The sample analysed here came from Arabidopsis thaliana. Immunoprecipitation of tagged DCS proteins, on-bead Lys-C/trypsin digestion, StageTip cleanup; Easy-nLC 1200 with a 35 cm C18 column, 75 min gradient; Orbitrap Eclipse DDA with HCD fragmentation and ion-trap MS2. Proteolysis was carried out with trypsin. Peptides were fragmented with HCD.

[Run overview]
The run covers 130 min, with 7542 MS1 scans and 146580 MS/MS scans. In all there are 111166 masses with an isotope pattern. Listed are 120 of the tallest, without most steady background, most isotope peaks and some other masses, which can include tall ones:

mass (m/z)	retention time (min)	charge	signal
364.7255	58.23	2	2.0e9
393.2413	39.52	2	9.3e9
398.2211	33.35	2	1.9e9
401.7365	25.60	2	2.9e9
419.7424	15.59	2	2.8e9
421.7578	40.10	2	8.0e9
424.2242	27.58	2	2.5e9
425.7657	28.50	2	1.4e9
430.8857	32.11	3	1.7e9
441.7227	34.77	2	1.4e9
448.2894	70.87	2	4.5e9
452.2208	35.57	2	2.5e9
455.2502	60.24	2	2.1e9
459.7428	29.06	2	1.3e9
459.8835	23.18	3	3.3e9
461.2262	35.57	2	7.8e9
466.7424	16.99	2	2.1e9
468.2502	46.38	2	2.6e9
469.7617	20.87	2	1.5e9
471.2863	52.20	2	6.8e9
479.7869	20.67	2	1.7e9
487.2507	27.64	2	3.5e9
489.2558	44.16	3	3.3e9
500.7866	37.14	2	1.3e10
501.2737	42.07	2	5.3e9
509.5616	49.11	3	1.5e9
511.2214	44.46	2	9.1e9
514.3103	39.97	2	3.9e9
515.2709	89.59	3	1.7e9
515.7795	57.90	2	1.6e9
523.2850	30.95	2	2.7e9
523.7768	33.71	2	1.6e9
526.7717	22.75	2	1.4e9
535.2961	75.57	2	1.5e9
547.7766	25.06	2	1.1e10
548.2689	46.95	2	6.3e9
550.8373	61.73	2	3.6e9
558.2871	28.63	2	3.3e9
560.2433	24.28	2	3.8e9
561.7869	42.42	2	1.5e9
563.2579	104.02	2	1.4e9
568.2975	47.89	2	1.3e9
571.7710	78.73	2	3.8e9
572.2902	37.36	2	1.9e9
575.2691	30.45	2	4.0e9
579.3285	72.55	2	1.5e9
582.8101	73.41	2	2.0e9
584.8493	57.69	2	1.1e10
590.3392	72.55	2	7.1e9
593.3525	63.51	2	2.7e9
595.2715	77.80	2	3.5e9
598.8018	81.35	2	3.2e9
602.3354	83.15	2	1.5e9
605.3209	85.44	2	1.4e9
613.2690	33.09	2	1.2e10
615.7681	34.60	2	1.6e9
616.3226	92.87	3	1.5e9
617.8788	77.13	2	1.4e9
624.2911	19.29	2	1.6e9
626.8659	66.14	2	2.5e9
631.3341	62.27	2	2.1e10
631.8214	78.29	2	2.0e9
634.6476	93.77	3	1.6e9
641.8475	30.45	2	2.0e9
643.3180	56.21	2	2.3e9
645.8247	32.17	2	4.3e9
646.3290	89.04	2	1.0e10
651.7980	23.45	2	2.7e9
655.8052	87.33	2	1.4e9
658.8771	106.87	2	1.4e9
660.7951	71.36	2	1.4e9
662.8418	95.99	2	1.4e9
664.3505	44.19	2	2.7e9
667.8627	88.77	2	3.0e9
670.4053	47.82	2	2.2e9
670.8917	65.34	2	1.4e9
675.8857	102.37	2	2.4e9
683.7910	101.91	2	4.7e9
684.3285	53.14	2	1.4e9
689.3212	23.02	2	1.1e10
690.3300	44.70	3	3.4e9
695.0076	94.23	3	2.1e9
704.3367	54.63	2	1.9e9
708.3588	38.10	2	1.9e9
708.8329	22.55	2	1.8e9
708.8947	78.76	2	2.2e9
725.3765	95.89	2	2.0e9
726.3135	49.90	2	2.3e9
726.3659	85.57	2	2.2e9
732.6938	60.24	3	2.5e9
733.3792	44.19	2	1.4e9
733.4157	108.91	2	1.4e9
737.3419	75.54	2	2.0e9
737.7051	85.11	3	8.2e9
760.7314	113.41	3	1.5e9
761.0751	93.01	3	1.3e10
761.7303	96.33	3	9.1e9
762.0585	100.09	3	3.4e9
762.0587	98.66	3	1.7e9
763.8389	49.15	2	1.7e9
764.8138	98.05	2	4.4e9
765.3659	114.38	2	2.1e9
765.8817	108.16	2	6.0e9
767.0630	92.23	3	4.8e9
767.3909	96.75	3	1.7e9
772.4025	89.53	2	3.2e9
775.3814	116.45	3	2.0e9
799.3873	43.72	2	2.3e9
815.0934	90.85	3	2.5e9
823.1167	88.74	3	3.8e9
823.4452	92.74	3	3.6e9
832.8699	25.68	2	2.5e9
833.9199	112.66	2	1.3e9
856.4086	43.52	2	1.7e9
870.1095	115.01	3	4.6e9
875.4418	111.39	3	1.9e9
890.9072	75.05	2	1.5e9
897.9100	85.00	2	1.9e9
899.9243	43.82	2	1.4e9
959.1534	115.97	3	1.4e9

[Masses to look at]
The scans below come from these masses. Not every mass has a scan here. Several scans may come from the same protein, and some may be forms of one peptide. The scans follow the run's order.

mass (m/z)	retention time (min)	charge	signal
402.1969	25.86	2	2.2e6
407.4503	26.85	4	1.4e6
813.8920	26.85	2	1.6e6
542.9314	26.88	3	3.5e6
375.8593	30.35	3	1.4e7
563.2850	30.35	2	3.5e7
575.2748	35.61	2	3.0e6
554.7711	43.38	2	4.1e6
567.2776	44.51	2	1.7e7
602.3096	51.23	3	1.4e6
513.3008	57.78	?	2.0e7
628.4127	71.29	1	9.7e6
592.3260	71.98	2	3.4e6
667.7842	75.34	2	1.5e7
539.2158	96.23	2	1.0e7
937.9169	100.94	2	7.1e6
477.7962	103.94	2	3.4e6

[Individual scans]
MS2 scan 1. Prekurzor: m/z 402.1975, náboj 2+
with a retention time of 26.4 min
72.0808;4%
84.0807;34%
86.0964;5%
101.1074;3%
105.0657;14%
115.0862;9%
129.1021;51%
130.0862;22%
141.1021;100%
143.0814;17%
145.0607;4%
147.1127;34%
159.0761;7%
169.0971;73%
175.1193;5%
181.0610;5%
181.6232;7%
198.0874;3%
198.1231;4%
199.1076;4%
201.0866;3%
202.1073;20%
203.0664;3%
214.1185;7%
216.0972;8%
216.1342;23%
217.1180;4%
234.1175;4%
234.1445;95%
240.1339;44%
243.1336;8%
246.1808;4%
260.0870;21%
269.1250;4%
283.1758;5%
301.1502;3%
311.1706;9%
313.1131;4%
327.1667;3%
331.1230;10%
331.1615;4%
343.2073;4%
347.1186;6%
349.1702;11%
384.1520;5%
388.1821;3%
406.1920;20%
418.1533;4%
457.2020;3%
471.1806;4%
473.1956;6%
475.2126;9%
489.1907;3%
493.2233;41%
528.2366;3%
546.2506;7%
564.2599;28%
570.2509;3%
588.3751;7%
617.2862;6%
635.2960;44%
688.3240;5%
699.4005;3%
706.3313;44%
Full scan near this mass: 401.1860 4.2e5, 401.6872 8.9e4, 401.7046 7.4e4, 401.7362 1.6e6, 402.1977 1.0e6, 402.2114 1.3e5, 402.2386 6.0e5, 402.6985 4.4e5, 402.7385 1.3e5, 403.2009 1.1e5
What each peak is: [(84.0807, "imm K-NH3"), (101.1074, "imm K"), (115.0862, "int AA-CO"), (129.1021, "y1-H2O"), (130.0862, "y1-NH3"), (141.1021, "a2"), (143.0814, "int AA"), (145.0607, "int SG"), (147.1127, "y1"), (159.0761, "int AS"), (169.0971, "b2"), (198.0874, "int ASG-H2O"), (203.0664, "int DS"), (214.1185, "int AAA"), (216.0972, "int ASG"), (216.1342, "y2-H2O"), (217.1180, "y2-NH3"), (234.1445, "y2"), (240.1339, "b3"), (260.0870, "int SGD"), (283.1758, "a4"), (301.1502, "int AAAS"), (311.1706, "b4"), (331.1230, "int ASGD"), (331.1615, "y3-H2O"), (347.1186, "int SGDS"), (349.1702, "y3"), (388.1821, "y4-H2O"), (406.1920, "y4"), (475.2126, "y5-H2O"), (493.2233, "y5"), (546.2506, "y6-H2O"), (564.2599, "y6"), (570.2509, "b7"), (617.2862, "y7-H2O"), (635.2960, "y7"), (688.3240, "y8-H2O"), (706.3313, "y8")]
Top hit: PAAASGDSK
Confidence: confident
Protein: 14-3-3-like protein GF14 chi (GRF1, P42643) (or a close relative)

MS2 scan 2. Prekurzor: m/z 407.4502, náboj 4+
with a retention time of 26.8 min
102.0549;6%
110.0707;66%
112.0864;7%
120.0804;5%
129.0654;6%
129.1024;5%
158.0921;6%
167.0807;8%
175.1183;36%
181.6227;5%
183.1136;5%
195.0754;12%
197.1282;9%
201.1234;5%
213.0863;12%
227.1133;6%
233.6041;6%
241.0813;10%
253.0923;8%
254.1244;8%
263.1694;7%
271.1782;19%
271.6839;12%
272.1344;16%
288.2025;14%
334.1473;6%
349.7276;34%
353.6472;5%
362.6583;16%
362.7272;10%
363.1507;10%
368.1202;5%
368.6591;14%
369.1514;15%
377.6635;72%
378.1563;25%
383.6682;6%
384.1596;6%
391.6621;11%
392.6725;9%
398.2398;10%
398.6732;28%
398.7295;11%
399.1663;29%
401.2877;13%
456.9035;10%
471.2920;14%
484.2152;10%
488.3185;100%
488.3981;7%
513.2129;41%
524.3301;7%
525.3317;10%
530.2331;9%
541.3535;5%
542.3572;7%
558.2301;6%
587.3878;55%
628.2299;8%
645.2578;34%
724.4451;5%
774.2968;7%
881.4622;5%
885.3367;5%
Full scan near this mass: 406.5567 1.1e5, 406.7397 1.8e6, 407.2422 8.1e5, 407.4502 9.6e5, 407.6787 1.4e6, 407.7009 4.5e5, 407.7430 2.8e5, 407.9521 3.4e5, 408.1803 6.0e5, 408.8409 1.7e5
What each peak is: [(102.0549, "a1"), (110.0707, "imm H"), (112.0864, "imm R-NH3"), (158.0921, "y1-NH3"), (175.1183, "y1"), (241.0813, "b2-H2O"), (271.1782, "y2-NH3"), (288.2025, "y2"), (362.7272, "y6²⁺"), (368.1202, "int DDH"), (401.2877, "y3"), (456.9035, "y12³⁺"), (471.2920, "y4-NH3"), (484.2152, "b4-H2O"), (488.3185, "y4"), (587.3878, "y5"), (724.4451, "y6"), (885.3367, "b8-H2O")]
Top hit: EESRGNDDHVSLIR
Confidence: confident
Protein: 14-3-3-like protein GF14 chi (GRF1, P42643)

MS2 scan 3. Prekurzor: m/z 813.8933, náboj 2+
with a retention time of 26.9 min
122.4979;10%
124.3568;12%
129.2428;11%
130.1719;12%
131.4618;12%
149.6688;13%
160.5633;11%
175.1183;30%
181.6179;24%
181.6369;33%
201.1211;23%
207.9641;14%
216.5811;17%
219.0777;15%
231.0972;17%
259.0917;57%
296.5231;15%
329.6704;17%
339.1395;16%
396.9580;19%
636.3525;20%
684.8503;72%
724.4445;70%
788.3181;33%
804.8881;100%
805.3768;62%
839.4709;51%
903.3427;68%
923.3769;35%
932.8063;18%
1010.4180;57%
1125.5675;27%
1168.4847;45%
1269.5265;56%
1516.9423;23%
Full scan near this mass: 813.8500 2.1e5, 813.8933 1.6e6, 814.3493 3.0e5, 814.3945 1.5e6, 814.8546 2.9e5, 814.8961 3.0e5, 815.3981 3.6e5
What each peak is: [(175.1183, "y1"), (201.1211, "int SL"), (231.0972, "a2"), (259.0917, "b2"), (684.8503, "y12²⁺"), (724.4445, "y6"), (788.3181, "b7"), (804.8881, "parent-H2O²⁺"), (805.3768, "parent-NH3²⁺"), (839.4709, "y7"), (903.3427, "b8"), (1125.5675, "y10")]
Top hit: EESRGNDDHVSLIR
Confidence: fairly confident
Protein: 14-3-3-like protein GF14 chi (GRF1, P42643)

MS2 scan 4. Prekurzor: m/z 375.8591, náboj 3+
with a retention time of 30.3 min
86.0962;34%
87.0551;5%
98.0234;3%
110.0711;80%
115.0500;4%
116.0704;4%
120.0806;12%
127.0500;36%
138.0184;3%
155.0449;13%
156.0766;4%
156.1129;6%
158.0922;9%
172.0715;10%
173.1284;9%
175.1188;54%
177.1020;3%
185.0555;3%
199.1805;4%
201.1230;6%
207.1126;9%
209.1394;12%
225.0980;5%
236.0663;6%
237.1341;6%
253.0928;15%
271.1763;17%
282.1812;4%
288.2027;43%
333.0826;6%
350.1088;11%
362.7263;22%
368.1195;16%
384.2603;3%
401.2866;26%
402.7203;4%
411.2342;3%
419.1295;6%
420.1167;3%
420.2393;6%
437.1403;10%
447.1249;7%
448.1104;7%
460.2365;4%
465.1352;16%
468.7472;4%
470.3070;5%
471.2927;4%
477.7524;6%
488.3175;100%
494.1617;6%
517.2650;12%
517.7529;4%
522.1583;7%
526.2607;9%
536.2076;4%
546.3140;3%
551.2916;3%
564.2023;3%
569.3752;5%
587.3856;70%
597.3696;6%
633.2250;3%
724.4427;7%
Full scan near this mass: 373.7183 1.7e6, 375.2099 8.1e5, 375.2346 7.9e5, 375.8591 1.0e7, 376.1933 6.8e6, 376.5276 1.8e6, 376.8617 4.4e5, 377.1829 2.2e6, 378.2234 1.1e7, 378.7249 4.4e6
Against scan 2, this peptide measures about 501.22 Da lighter. Recurring here: scan 2's y1, y2, y3, y4, y5, y6 and y6²⁺.
What each peak is: [(86.0962, "imm L/I"), (87.0551, "imm N"), (110.0711, "imm H"), (155.0449, "b2-NH3"), (158.0922, "y1-NH3"), (172.0715, "b2"), (173.1284, "int SL-CO"), (175.1188, "y1"), (201.1230, "int SL"), (209.1394, "int HV-CO"), (225.0980, "int DH-CO"), (237.1341, "int HV"), (253.0928, "int DH"), (271.1763, "y2-NH3"), (288.2027, "y2"), (362.7263, "y6²⁺"), (368.1195, "int DDH"), (384.2603, "y3-NH3"), (401.2866, "y3"), (411.2342, "y7-H2O²⁺"), (420.2393, "y7²⁺"), (468.7472, "y8-H2O²⁺"), (470.3070, "y4-H2O"), (471.2927, "y4-NH3"), (477.7524, "y8²⁺"), (488.3175, "y4"), (522.1583, "b5-NH3"), (526.2607, "y9-NH3²⁺"), (569.3752, "y5-H2O"), (587.3856, "y5"), (724.4427, "y6")]
Top hit: GNDDHVSLIR
Confidence: confident
Protein: 14-3-3-like protein GF14 chi (GRF1, P42643)

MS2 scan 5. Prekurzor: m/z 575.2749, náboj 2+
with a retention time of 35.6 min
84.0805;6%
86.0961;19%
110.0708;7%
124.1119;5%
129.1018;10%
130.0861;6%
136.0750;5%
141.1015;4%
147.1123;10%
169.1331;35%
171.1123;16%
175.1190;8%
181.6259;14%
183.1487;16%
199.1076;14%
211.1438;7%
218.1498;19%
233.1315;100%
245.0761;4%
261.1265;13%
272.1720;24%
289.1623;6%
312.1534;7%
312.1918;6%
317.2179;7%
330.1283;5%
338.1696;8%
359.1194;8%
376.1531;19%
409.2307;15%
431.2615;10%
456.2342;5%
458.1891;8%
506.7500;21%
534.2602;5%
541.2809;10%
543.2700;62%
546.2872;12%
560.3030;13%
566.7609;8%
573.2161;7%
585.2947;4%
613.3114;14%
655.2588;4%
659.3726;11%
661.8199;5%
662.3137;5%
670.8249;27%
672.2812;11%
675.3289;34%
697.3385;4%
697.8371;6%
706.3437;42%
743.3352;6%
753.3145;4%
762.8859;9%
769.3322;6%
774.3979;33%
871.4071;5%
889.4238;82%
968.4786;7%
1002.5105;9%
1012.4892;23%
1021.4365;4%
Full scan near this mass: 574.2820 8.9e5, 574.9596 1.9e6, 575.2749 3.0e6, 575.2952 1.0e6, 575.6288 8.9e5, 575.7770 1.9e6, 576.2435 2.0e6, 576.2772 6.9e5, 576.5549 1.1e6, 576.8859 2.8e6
What each peak is: [(84.0805, "imm K-NH3"), (86.0961, "imm L/I"), (129.1018, "y1-H2O"), (130.0861, "y1-NH3"), (147.1123, "y1"), (171.1123, "int VA"), (218.1498, "y2"), (233.1315, "a2"), (245.0761, "int DE"), (261.1265, "b2"), (312.1534, "b3-CH4SO"), (317.2179, "y3"), (330.1283, "int DVD"), (338.1696, "y6²⁺"), (359.1194, "int DEN"), (376.1531, "b3"), (431.2615, "y4"), (458.1891, "int VDEN"), (560.3030, "y5"), (566.7609, "parent-NH3²⁺"), (675.3289, "y6"), (769.3322, "b7-CH4SO"), (774.3979, "y7"), (871.4071, "y8-H2O"), (889.4238, "y8"), (1002.5105, "y9")]
Top hit: M[+15.9949]IDVDENVAK
Confidence: confident
Protein: Large ribosomal subunit protein uL4c (RPL4, O50061)

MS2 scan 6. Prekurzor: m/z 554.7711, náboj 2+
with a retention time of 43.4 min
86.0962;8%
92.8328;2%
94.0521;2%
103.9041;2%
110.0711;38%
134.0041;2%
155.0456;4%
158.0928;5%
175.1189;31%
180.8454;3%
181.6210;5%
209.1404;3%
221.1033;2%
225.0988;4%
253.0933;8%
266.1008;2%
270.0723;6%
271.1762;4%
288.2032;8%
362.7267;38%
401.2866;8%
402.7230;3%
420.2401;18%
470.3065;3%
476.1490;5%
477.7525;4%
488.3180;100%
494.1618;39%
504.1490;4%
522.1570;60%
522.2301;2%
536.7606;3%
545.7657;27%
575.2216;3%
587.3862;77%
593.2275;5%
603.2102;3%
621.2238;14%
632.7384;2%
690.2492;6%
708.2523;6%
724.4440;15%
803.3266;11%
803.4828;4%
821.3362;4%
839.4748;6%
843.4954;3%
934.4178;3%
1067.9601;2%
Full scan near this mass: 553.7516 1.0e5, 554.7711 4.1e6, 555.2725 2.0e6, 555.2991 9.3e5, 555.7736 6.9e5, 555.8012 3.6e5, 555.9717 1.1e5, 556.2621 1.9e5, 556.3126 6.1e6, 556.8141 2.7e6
Against scan 4, the neutral mass is about 17.03 Da lighter. Shared peaks include scan 4's y2, y3, y4, y5, y6, y6²⁺, y7²⁺ and y8²⁺. Shifted by that mass: that scan's b2 to 155.0456.
What each peak is: [(86.0962, "imm L/I"), (110.0711, "imm H"), (155.0456, "b2"), (158.0928, "y1-NH3"), (175.1189, "y1"), (225.0988, "int DH-CO"), (253.0933, "int DH"), (270.0723, "b3"), (271.1762, "y2-NH3"), (288.2032, "y2"), (362.7267, "y6²⁺"), (401.2866, "y3"), (420.2401, "y7²⁺"), (470.3065, "y4-H2O"), (477.7525, "y8²⁺"), (488.3180, "y4"), (494.1618, "a5"), (504.1490, "b5-H2O"), (522.1570, "b5"), (545.7657, "parent-H2O²⁺"), (587.3862, "y5"), (593.2275, "a6"), (603.2102, "b6-H2O"), (621.2238, "b6"), (690.2492, "b7-H2O"), (708.2523, "b7"), (724.4440, "y6"), (803.3266, "b8-H2O"), (821.3362, "b8"), (839.4748, "y7"), (934.4178, "b9")]
Top hit: GN[-17.0265]DDHVSLIR
Confidence: leaning
Protein: 14-3-3-like protein GF14 chi (GRF1, P42643), if the peptide is right

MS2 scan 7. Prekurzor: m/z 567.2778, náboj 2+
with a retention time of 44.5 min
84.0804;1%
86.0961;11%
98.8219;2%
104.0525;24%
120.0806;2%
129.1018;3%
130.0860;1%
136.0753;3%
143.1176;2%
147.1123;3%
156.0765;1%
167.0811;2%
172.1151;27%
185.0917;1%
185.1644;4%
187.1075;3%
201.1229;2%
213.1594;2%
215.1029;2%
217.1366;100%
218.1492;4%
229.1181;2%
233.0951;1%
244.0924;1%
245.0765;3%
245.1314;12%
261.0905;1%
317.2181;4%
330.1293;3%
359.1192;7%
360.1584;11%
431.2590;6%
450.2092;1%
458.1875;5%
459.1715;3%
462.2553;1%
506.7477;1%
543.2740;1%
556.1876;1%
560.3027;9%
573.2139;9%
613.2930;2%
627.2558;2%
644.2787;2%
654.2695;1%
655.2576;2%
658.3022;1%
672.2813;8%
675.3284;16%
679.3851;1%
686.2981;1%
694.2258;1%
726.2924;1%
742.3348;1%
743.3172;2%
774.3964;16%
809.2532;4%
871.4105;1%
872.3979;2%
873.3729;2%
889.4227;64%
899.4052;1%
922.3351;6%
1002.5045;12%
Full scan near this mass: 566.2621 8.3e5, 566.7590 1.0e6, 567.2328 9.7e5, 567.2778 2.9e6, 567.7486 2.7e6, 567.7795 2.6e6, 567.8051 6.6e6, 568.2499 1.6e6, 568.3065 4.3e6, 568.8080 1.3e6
Against scan 5, the neutral mass is about 15.99 Da lighter. Shared peaks include that scan's y2, y3, y4, y5, y6, y7, y8 and y9. Shifted by that mass: that scan's b2 to 245.1314, b3 to 360.1584.
What each peak is: [(84.0804, "imm K-NH3"), (86.0961, "imm L/I"), (104.0525, "imm M"), (129.1018, "y1-H2O"), (130.0860, "y1-NH3"), (147.1123, "y1"), (187.1075, "int DV-CO"), (201.1229, "y2-NH3"), (215.1029, "int DV"), (217.1366, "a2"), (218.1492, "y2"), (229.1181, "int ID"), (244.0924, "int EN"), (245.0765, "int DE"), (245.1314, "b2"), (317.2181, "y3"), (330.1293, "int DVD"), (359.1192, "int DEN"), (360.1584, "b3"), (431.2590, "y4"), (458.1875, "int VDEN"), (459.1715, "int DVDE"), (543.2740, "y5-NH3"), (560.3027, "y5"), (658.3022, "y6-NH3"), (675.3284, "y6"), (774.3964, "y7"), (871.4105, "y8-H2O"), (872.3979, "y8-NH3"), (889.4227, "y8"), (1002.5045, "y9")]
Top hit: MIDVDENVAK
Confidence: confident
Protein: Large ribosomal subunit protein uL4c (RPL4, O50061)

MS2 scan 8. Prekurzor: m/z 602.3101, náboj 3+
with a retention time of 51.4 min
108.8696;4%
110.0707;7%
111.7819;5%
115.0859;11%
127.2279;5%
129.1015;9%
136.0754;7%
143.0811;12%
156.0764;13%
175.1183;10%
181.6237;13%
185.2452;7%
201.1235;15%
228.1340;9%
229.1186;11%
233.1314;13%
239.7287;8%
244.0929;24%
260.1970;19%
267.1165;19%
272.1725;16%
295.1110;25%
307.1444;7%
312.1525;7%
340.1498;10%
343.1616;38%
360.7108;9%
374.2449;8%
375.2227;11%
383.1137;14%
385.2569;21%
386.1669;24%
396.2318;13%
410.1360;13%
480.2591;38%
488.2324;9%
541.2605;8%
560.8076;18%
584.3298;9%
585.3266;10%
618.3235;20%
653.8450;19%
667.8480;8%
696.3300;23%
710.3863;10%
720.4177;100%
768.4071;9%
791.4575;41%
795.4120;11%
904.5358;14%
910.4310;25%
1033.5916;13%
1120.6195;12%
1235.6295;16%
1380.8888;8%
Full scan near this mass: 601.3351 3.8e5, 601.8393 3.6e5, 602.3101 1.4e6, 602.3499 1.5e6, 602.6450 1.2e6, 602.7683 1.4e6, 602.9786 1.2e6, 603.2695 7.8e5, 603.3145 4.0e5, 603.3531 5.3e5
What each peak is: [(110.0707, "imm H"), (115.0859, "a2"), (143.0811, "b2"), (175.1183, "y1"), (201.1235, "int DI-CO"), (229.1186, "int DI"), (244.0929, "int QD"), (360.7108, "y6²⁺"), (385.2569, "y3"), (386.1669, "b4"), (396.2318, "y7²⁺"), (560.8076, "y10²⁺"), (618.3235, "y11²⁺"), (653.8450, "y12²⁺"), (710.3863, "y13²⁺"), (720.4177, "y6"), (791.4575, "y7"), (904.5358, "y8"), (1033.5916, "y9"), (1120.6195, "y10"), (1235.6295, "y11")]
Top hit: AAQDIAN[+0.9840]SELAPTHPIR
Confidence: confident
Protein: 14-3-3-like protein GF14 chi (GRF1, P42643)

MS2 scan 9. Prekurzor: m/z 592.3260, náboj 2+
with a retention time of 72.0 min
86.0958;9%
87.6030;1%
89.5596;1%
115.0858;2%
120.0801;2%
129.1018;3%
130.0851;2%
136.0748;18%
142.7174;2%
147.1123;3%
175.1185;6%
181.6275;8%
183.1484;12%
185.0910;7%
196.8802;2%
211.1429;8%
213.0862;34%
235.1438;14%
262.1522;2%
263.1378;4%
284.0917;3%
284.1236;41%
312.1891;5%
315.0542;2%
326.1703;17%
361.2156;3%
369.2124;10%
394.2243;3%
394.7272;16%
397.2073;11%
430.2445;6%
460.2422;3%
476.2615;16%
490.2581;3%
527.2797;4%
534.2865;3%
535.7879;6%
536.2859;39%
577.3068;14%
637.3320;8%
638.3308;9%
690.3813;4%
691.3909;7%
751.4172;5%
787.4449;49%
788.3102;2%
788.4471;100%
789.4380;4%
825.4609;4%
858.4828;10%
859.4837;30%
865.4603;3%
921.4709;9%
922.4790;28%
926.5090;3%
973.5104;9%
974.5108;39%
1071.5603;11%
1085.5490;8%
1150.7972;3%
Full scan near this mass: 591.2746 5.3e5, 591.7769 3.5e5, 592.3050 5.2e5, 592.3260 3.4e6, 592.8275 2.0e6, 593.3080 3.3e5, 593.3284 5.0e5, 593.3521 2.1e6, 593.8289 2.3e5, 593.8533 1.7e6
What each peak is: [(86.0958, "imm L/I"), (120.0801, "imm F"), (175.1185, "y1"), (183.1484, "a2"), (211.1429, "b2"), (284.1236, "int PDA"), (312.1891, "int PIT"), (326.1703, "b3"), (369.2124, "a4"), (394.2243, "y7²⁺"), (397.2073, "b4"), (476.2615, "y4"), (535.7879, "y10²⁺"), (577.3068, "y5"), (787.4449, "y7"), (858.4828, "y8"), (973.5104, "y9")]
Top hit: LPDAPITPGFR
Confidence: confident
Protein: Glycylpeptide N-tetradecanoyltransferase 1 (NMT1, Q9LTR9) (or a close relative)

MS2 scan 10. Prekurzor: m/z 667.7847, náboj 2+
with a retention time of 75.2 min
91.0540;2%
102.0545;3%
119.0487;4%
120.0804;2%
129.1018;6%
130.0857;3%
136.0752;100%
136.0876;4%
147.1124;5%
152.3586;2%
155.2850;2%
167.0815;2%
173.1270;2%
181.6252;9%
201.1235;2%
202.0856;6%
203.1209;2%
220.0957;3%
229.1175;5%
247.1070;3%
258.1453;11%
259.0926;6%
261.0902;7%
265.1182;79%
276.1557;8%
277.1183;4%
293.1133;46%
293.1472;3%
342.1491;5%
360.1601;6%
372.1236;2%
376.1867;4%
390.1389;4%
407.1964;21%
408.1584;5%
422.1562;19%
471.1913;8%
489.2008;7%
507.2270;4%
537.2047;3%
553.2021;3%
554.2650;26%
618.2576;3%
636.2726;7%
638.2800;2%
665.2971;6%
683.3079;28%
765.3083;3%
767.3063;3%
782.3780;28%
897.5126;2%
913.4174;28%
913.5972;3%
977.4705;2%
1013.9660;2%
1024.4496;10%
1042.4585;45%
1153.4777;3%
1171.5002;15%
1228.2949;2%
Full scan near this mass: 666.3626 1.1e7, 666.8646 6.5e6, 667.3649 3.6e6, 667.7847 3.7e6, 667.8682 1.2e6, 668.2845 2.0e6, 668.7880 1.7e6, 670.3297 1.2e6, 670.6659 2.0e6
What each peak is: [(102.0545, "imm E"), (120.0804, "imm F"), (129.1018, "y1-H2O"), (130.0857, "y1-NH3"), (136.0752, "imm Y"), (147.1124, "y1"), (201.1235, "int VE-CO"), (229.1175, "int VE"), (258.1453, "y2-H2O"), (259.0926, "int EE"), (261.0902, "int EM"), (265.1182, "a2"), (276.1557, "y2"), (277.1183, "int EF"), (293.1133, "b2"), (342.1491, "int EMV-H2O"), (360.1601, "int EMV"), (376.1867, "int VEF"), (407.1964, "y3"), (408.1584, "int EFM"), (422.1562, "b3"), (489.2008, "int EEMV"), (507.2270, "int MVEF"), (537.2047, "int EFME"), (553.2021, "b4"), (554.2650, "y4"), (665.2971, "y5-H2O"), (683.3079, "y5"), (782.3780, "y6"), (913.4174, "y7"), (1024.4496, "y8-H2O"), (1042.4585, "y8"), (1171.5002, "y9")]
Top hit: YEEMVEFMEK
Confidence: confident
Protein: 14-3-3-like protein GF14 chi (GRF1, P42643) (or a close relative)

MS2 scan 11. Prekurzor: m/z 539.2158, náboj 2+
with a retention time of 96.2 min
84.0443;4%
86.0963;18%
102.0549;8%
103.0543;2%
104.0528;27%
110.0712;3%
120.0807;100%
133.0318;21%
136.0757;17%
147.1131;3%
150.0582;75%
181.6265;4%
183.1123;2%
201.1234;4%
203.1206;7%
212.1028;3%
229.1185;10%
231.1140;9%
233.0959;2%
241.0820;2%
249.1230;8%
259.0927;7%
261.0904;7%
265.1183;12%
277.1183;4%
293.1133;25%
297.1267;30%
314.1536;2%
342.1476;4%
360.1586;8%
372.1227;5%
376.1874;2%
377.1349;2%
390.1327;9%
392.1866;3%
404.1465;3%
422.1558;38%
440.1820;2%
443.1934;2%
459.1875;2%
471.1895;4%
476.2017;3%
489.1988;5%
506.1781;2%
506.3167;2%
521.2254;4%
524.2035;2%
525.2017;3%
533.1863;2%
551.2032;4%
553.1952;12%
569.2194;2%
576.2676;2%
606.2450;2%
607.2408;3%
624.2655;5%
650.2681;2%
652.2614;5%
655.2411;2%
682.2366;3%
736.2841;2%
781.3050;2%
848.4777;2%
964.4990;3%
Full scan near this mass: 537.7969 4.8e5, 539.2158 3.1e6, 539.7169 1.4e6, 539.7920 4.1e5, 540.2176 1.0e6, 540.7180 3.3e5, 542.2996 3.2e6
Relative to scan 10, the neutral mass is about 257.14 Da lighter. Shared peaks include that scan's b2, b3 and b4. Moved by the same mass: scan 10's y3 to 150.0582 (y1 here), y4 to 297.1267 (y2 here).
What each peak is: [(84.0443, "imm E-H2O"), (102.0549, "imm E"), (104.0528, "imm M"), (120.0807, "imm F"), (136.0757, "imm Y"), (150.0582, "y1"), (201.1234, "int VE-CO"), (203.1206, "int MV-CO"), (229.1185, "int VE"), (231.1140, "int MV"), (233.0959, "int EM-CO"), (241.0820, "int EE-H2O"), (249.1230, "int EF-CO"), (259.0927, "int EE"), (261.0904, "int EM"), (265.1183, "a2"), (277.1183, "int EF"), (293.1133, "b2"), (297.1267, "y2"), (342.1476, "int EMV-H2O"), (360.1586, "int EMV"), (372.1227, "int EEM-H2O"), (376.1874, "int VEF"), (390.1327, "int EEM"), (404.1465, "b3-H2O"), (422.1558, "b3"), (489.1988, "int EEMV"), (525.2017, "a4"), (553.1952, "b4"), (624.2655, "a5"), (652.2614, "b5"), (781.3050, "b6")]
Top hit: YEEMVEFM
Confidence: confident
Protein: 14-3-3-like protein GF14 chi (GRF1, P42643) (or a close relative)

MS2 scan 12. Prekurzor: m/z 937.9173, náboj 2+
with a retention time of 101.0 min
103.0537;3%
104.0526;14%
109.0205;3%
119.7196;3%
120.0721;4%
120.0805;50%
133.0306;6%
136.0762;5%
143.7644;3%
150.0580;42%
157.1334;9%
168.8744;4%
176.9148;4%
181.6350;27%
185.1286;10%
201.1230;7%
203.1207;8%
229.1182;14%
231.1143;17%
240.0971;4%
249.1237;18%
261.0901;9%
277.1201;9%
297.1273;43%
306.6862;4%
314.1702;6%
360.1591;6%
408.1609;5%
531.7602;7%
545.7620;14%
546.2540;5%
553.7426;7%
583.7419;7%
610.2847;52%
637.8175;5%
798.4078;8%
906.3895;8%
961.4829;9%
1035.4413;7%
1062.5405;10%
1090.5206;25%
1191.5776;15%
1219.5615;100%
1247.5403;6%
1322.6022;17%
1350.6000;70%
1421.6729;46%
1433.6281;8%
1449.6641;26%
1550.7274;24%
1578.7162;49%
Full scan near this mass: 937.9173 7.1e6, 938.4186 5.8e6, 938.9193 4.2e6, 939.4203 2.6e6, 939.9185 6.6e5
Compared with scan 11, this peptide measures about 797.40 Da heavier. Recurring here: scan 11's y1 and y2. Moved by the same mass: scan 11's b2 to 1090.5206 (b9 here), b3 to 1219.5615 (b10 here), b4 to 1350.6000 (b11 here), b5 to 1449.6641 (b12 here), b6 to 1578.7162 (b13 here).
What each peak is: [(104.0526, "imm M"), (120.0805, "imm F"), (136.0762, "imm Y"), (150.0580, "y1"), (157.1334, "a2"), (185.1286, "b2"), (201.1230, "int VE-CO"), (203.1207, "int MV-CO"), (229.1182, "int VE"), (231.1143, "int MV"), (249.1237, "int EF-CO"), (261.0901, "int EM"), (277.1201, "int EF"), (297.1273, "y2"), (314.1702, "b3"), (360.1591, "int EMV"), (408.1609, "y3-H2O"), (545.7620, "b9²⁺"), (610.2847, "b10²⁺"), (798.4078, "b7"), (961.4829, "b8"), (1090.5206, "b9"), (1219.5615, "b10"), (1322.6022, "a11"), (1350.6000, "b11"), (1421.6729, "a12"), (1433.6281, "y11"), (1449.6641, "b12"), (1550.7274, "a13"), (1578.7162, "b13")]
Top hit: LAEQAERYEEMVEFM
Confidence: confident
Protein: 14-3-3-like protein GF14 chi (GRF1, P42643) (or a close relative)

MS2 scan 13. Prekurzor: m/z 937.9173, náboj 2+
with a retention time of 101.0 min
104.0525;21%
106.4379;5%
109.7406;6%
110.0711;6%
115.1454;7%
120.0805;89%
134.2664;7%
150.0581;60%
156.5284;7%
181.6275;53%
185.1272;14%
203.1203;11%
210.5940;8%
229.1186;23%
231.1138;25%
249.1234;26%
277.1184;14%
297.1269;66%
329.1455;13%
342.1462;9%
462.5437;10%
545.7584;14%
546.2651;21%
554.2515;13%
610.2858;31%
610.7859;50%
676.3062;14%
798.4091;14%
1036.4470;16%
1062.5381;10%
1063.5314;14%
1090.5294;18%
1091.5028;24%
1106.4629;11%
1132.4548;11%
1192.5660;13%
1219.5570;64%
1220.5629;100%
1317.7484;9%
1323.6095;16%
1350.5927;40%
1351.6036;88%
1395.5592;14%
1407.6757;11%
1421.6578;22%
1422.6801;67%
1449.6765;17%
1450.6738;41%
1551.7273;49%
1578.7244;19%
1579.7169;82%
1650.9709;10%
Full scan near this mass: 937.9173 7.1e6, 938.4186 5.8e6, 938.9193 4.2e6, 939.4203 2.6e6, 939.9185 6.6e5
Same precursor as scan 12 and at about the same time. Shared peaks include scan 12's b9²⁺, b10, b10²⁺, b11, b12, b13, y1 and y2.
What each peak is: [(104.0525, "imm M"), (120.0805, "imm F"), (150.0581, "y1"), (185.1272, "b2"), (297.1269, "y2"), (329.1455, "int AEQ"), (545.7584, "b9²⁺"), (610.2858, "b10²⁺"), (798.4091, "b7"), (1090.5294, "b9"), (1219.5570, "b10"), (1350.5927, "b11"), (1449.6765, "b12"), (1578.7244, "b13")]
Top hit: LAEQAERYEEMVEFM
Confidence: confident
Protein: 14-3-3-like protein GF14 chi (GRF1, P42643) (or a close relative)

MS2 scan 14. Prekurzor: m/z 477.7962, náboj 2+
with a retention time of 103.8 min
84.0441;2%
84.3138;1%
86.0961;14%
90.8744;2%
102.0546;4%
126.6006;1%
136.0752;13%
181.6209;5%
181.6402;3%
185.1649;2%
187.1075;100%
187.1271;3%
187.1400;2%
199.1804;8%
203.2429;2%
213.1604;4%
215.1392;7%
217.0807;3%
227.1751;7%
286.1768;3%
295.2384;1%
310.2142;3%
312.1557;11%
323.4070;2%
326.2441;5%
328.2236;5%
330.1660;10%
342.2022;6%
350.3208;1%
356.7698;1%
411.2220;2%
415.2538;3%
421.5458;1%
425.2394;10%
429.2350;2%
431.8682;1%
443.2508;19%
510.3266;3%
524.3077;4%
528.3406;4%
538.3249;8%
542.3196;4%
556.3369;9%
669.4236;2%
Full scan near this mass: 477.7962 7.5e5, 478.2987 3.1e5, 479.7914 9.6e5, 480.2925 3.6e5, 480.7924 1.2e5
What each peak is: [(86.0961, "imm L/I"), (185.1649, "int LV-CO"), (187.1075, "y2"), (199.1804, "a2"), (213.1604, "int LV"), (215.1392, "int TI"), (217.0807, "int DT"), (227.1751, "b2"), (286.1768, "y3"), (310.2142, "int LVP"), (312.1557, "int LDT-H2O"), (326.2441, "int ILV"), (328.2236, "int TIL"), (330.1660, "int LDT"), (342.2022, "b3"), (415.2538, "a4"), (425.2394, "b4-H2O"), (443.2508, "b4"), (528.3406, "a5"), (538.3249, "b5-H2O"), (556.3369, "b5"), (669.4236, "b6")]
Top hit: LLDTILVPA
Confidence: confident
Protein: 14-3-3-like protein GF14 chi (GRF1, P42643)

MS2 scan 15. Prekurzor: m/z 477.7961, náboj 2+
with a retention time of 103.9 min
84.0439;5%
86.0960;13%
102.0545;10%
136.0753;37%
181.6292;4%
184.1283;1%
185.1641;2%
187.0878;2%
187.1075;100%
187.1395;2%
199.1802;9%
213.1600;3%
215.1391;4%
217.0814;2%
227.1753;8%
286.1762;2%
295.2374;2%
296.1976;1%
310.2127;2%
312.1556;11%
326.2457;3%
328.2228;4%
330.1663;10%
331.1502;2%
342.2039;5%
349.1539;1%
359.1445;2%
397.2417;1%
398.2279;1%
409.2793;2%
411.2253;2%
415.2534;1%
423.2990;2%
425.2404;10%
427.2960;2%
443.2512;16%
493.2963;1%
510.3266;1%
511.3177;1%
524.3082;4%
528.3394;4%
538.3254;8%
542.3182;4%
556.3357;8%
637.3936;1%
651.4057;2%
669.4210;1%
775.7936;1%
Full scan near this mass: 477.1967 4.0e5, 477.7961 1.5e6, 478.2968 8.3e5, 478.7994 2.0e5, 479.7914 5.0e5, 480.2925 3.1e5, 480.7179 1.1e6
The same precursor as scan 14 and at about the same time. Shared peaks include that scan's b2, b3, b4, b5, b6, y2 and y3.
What each peak is: [(86.0960, "imm L/I"), (185.1641, "int LV-CO"), (187.1075, "y2"), (199.1802, "a2"), (213.1600, "int LV"), (215.1391, "int TI"), (217.0814, "int DT"), (227.1753, "b2"), (286.1762, "y3"), (310.2127, "int LVP"), (312.1556, "int LDT-H2O"), (326.2457, "int ILV"), (328.2228, "int TIL"), (330.1663, "int LDT"), (342.2039, "b3"), (415.2534, "a4"), (423.2990, "int ILVP"), (425.2404, "b4-H2O"), (427.2960, "int TILV"), (443.2512, "b4"), (528.3394, "a5"), (538.3254, "b5-H2O"), (556.3357, "b5"), (651.4057, "b6-H2O"), (669.4210, "b6")]
Top hit: LLDTILVPA
Confidence: confident
Protein: 14-3-3-like protein GF14 chi (GRF1, P42643)

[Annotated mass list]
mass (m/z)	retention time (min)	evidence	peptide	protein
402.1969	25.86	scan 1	PAAASGDSK	GRF1 (or a close relative)
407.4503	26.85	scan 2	EESRGNDDHVSLIR	GRF1
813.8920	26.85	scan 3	EESRGNDDHVSLIR	GRF1
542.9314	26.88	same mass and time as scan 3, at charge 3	EESRGNDDHVSLIR	GRF1
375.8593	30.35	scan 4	GNDDHVSLIR	GRF1
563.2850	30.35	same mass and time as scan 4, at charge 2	GNDDHVSLIR	GRF1
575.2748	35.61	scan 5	M[+15.9949]IDVDENVAK	RPL4
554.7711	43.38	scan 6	GN[-17.0265]DDHVSLIR (uncertain)	GRF1, if the peptide is right
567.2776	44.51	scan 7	MIDVDENVAK	RPL4
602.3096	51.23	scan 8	AAQDIAN[+0.9840]SELAPTHPIR	GRF1
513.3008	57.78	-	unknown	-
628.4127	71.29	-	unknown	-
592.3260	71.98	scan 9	LPDAPITPGFR	NMT1 (or a close relative)
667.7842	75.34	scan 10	YEEMVEFMEK	GRF1 (or a close relative)
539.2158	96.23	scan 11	YEEMVEFM	GRF1 (or a close relative)
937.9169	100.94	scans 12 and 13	LAEQAERYEEMVEFM	GRF1 (or a close relative)
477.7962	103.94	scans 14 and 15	LLDTILVPA	GRF1

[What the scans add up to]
- Scans 1, 2, 3, 4, 8, 10, 11, 12, 13, 14 and 15: 8 peptides of 14-3-3-like protein GF14 chi (GRF1, P42643). These scans cover residues 19-35, 78-91, 111-126 and 162-178 of its 267 residues. 4 of the peptides could also come from a close relative. Scan 6 may belong here too.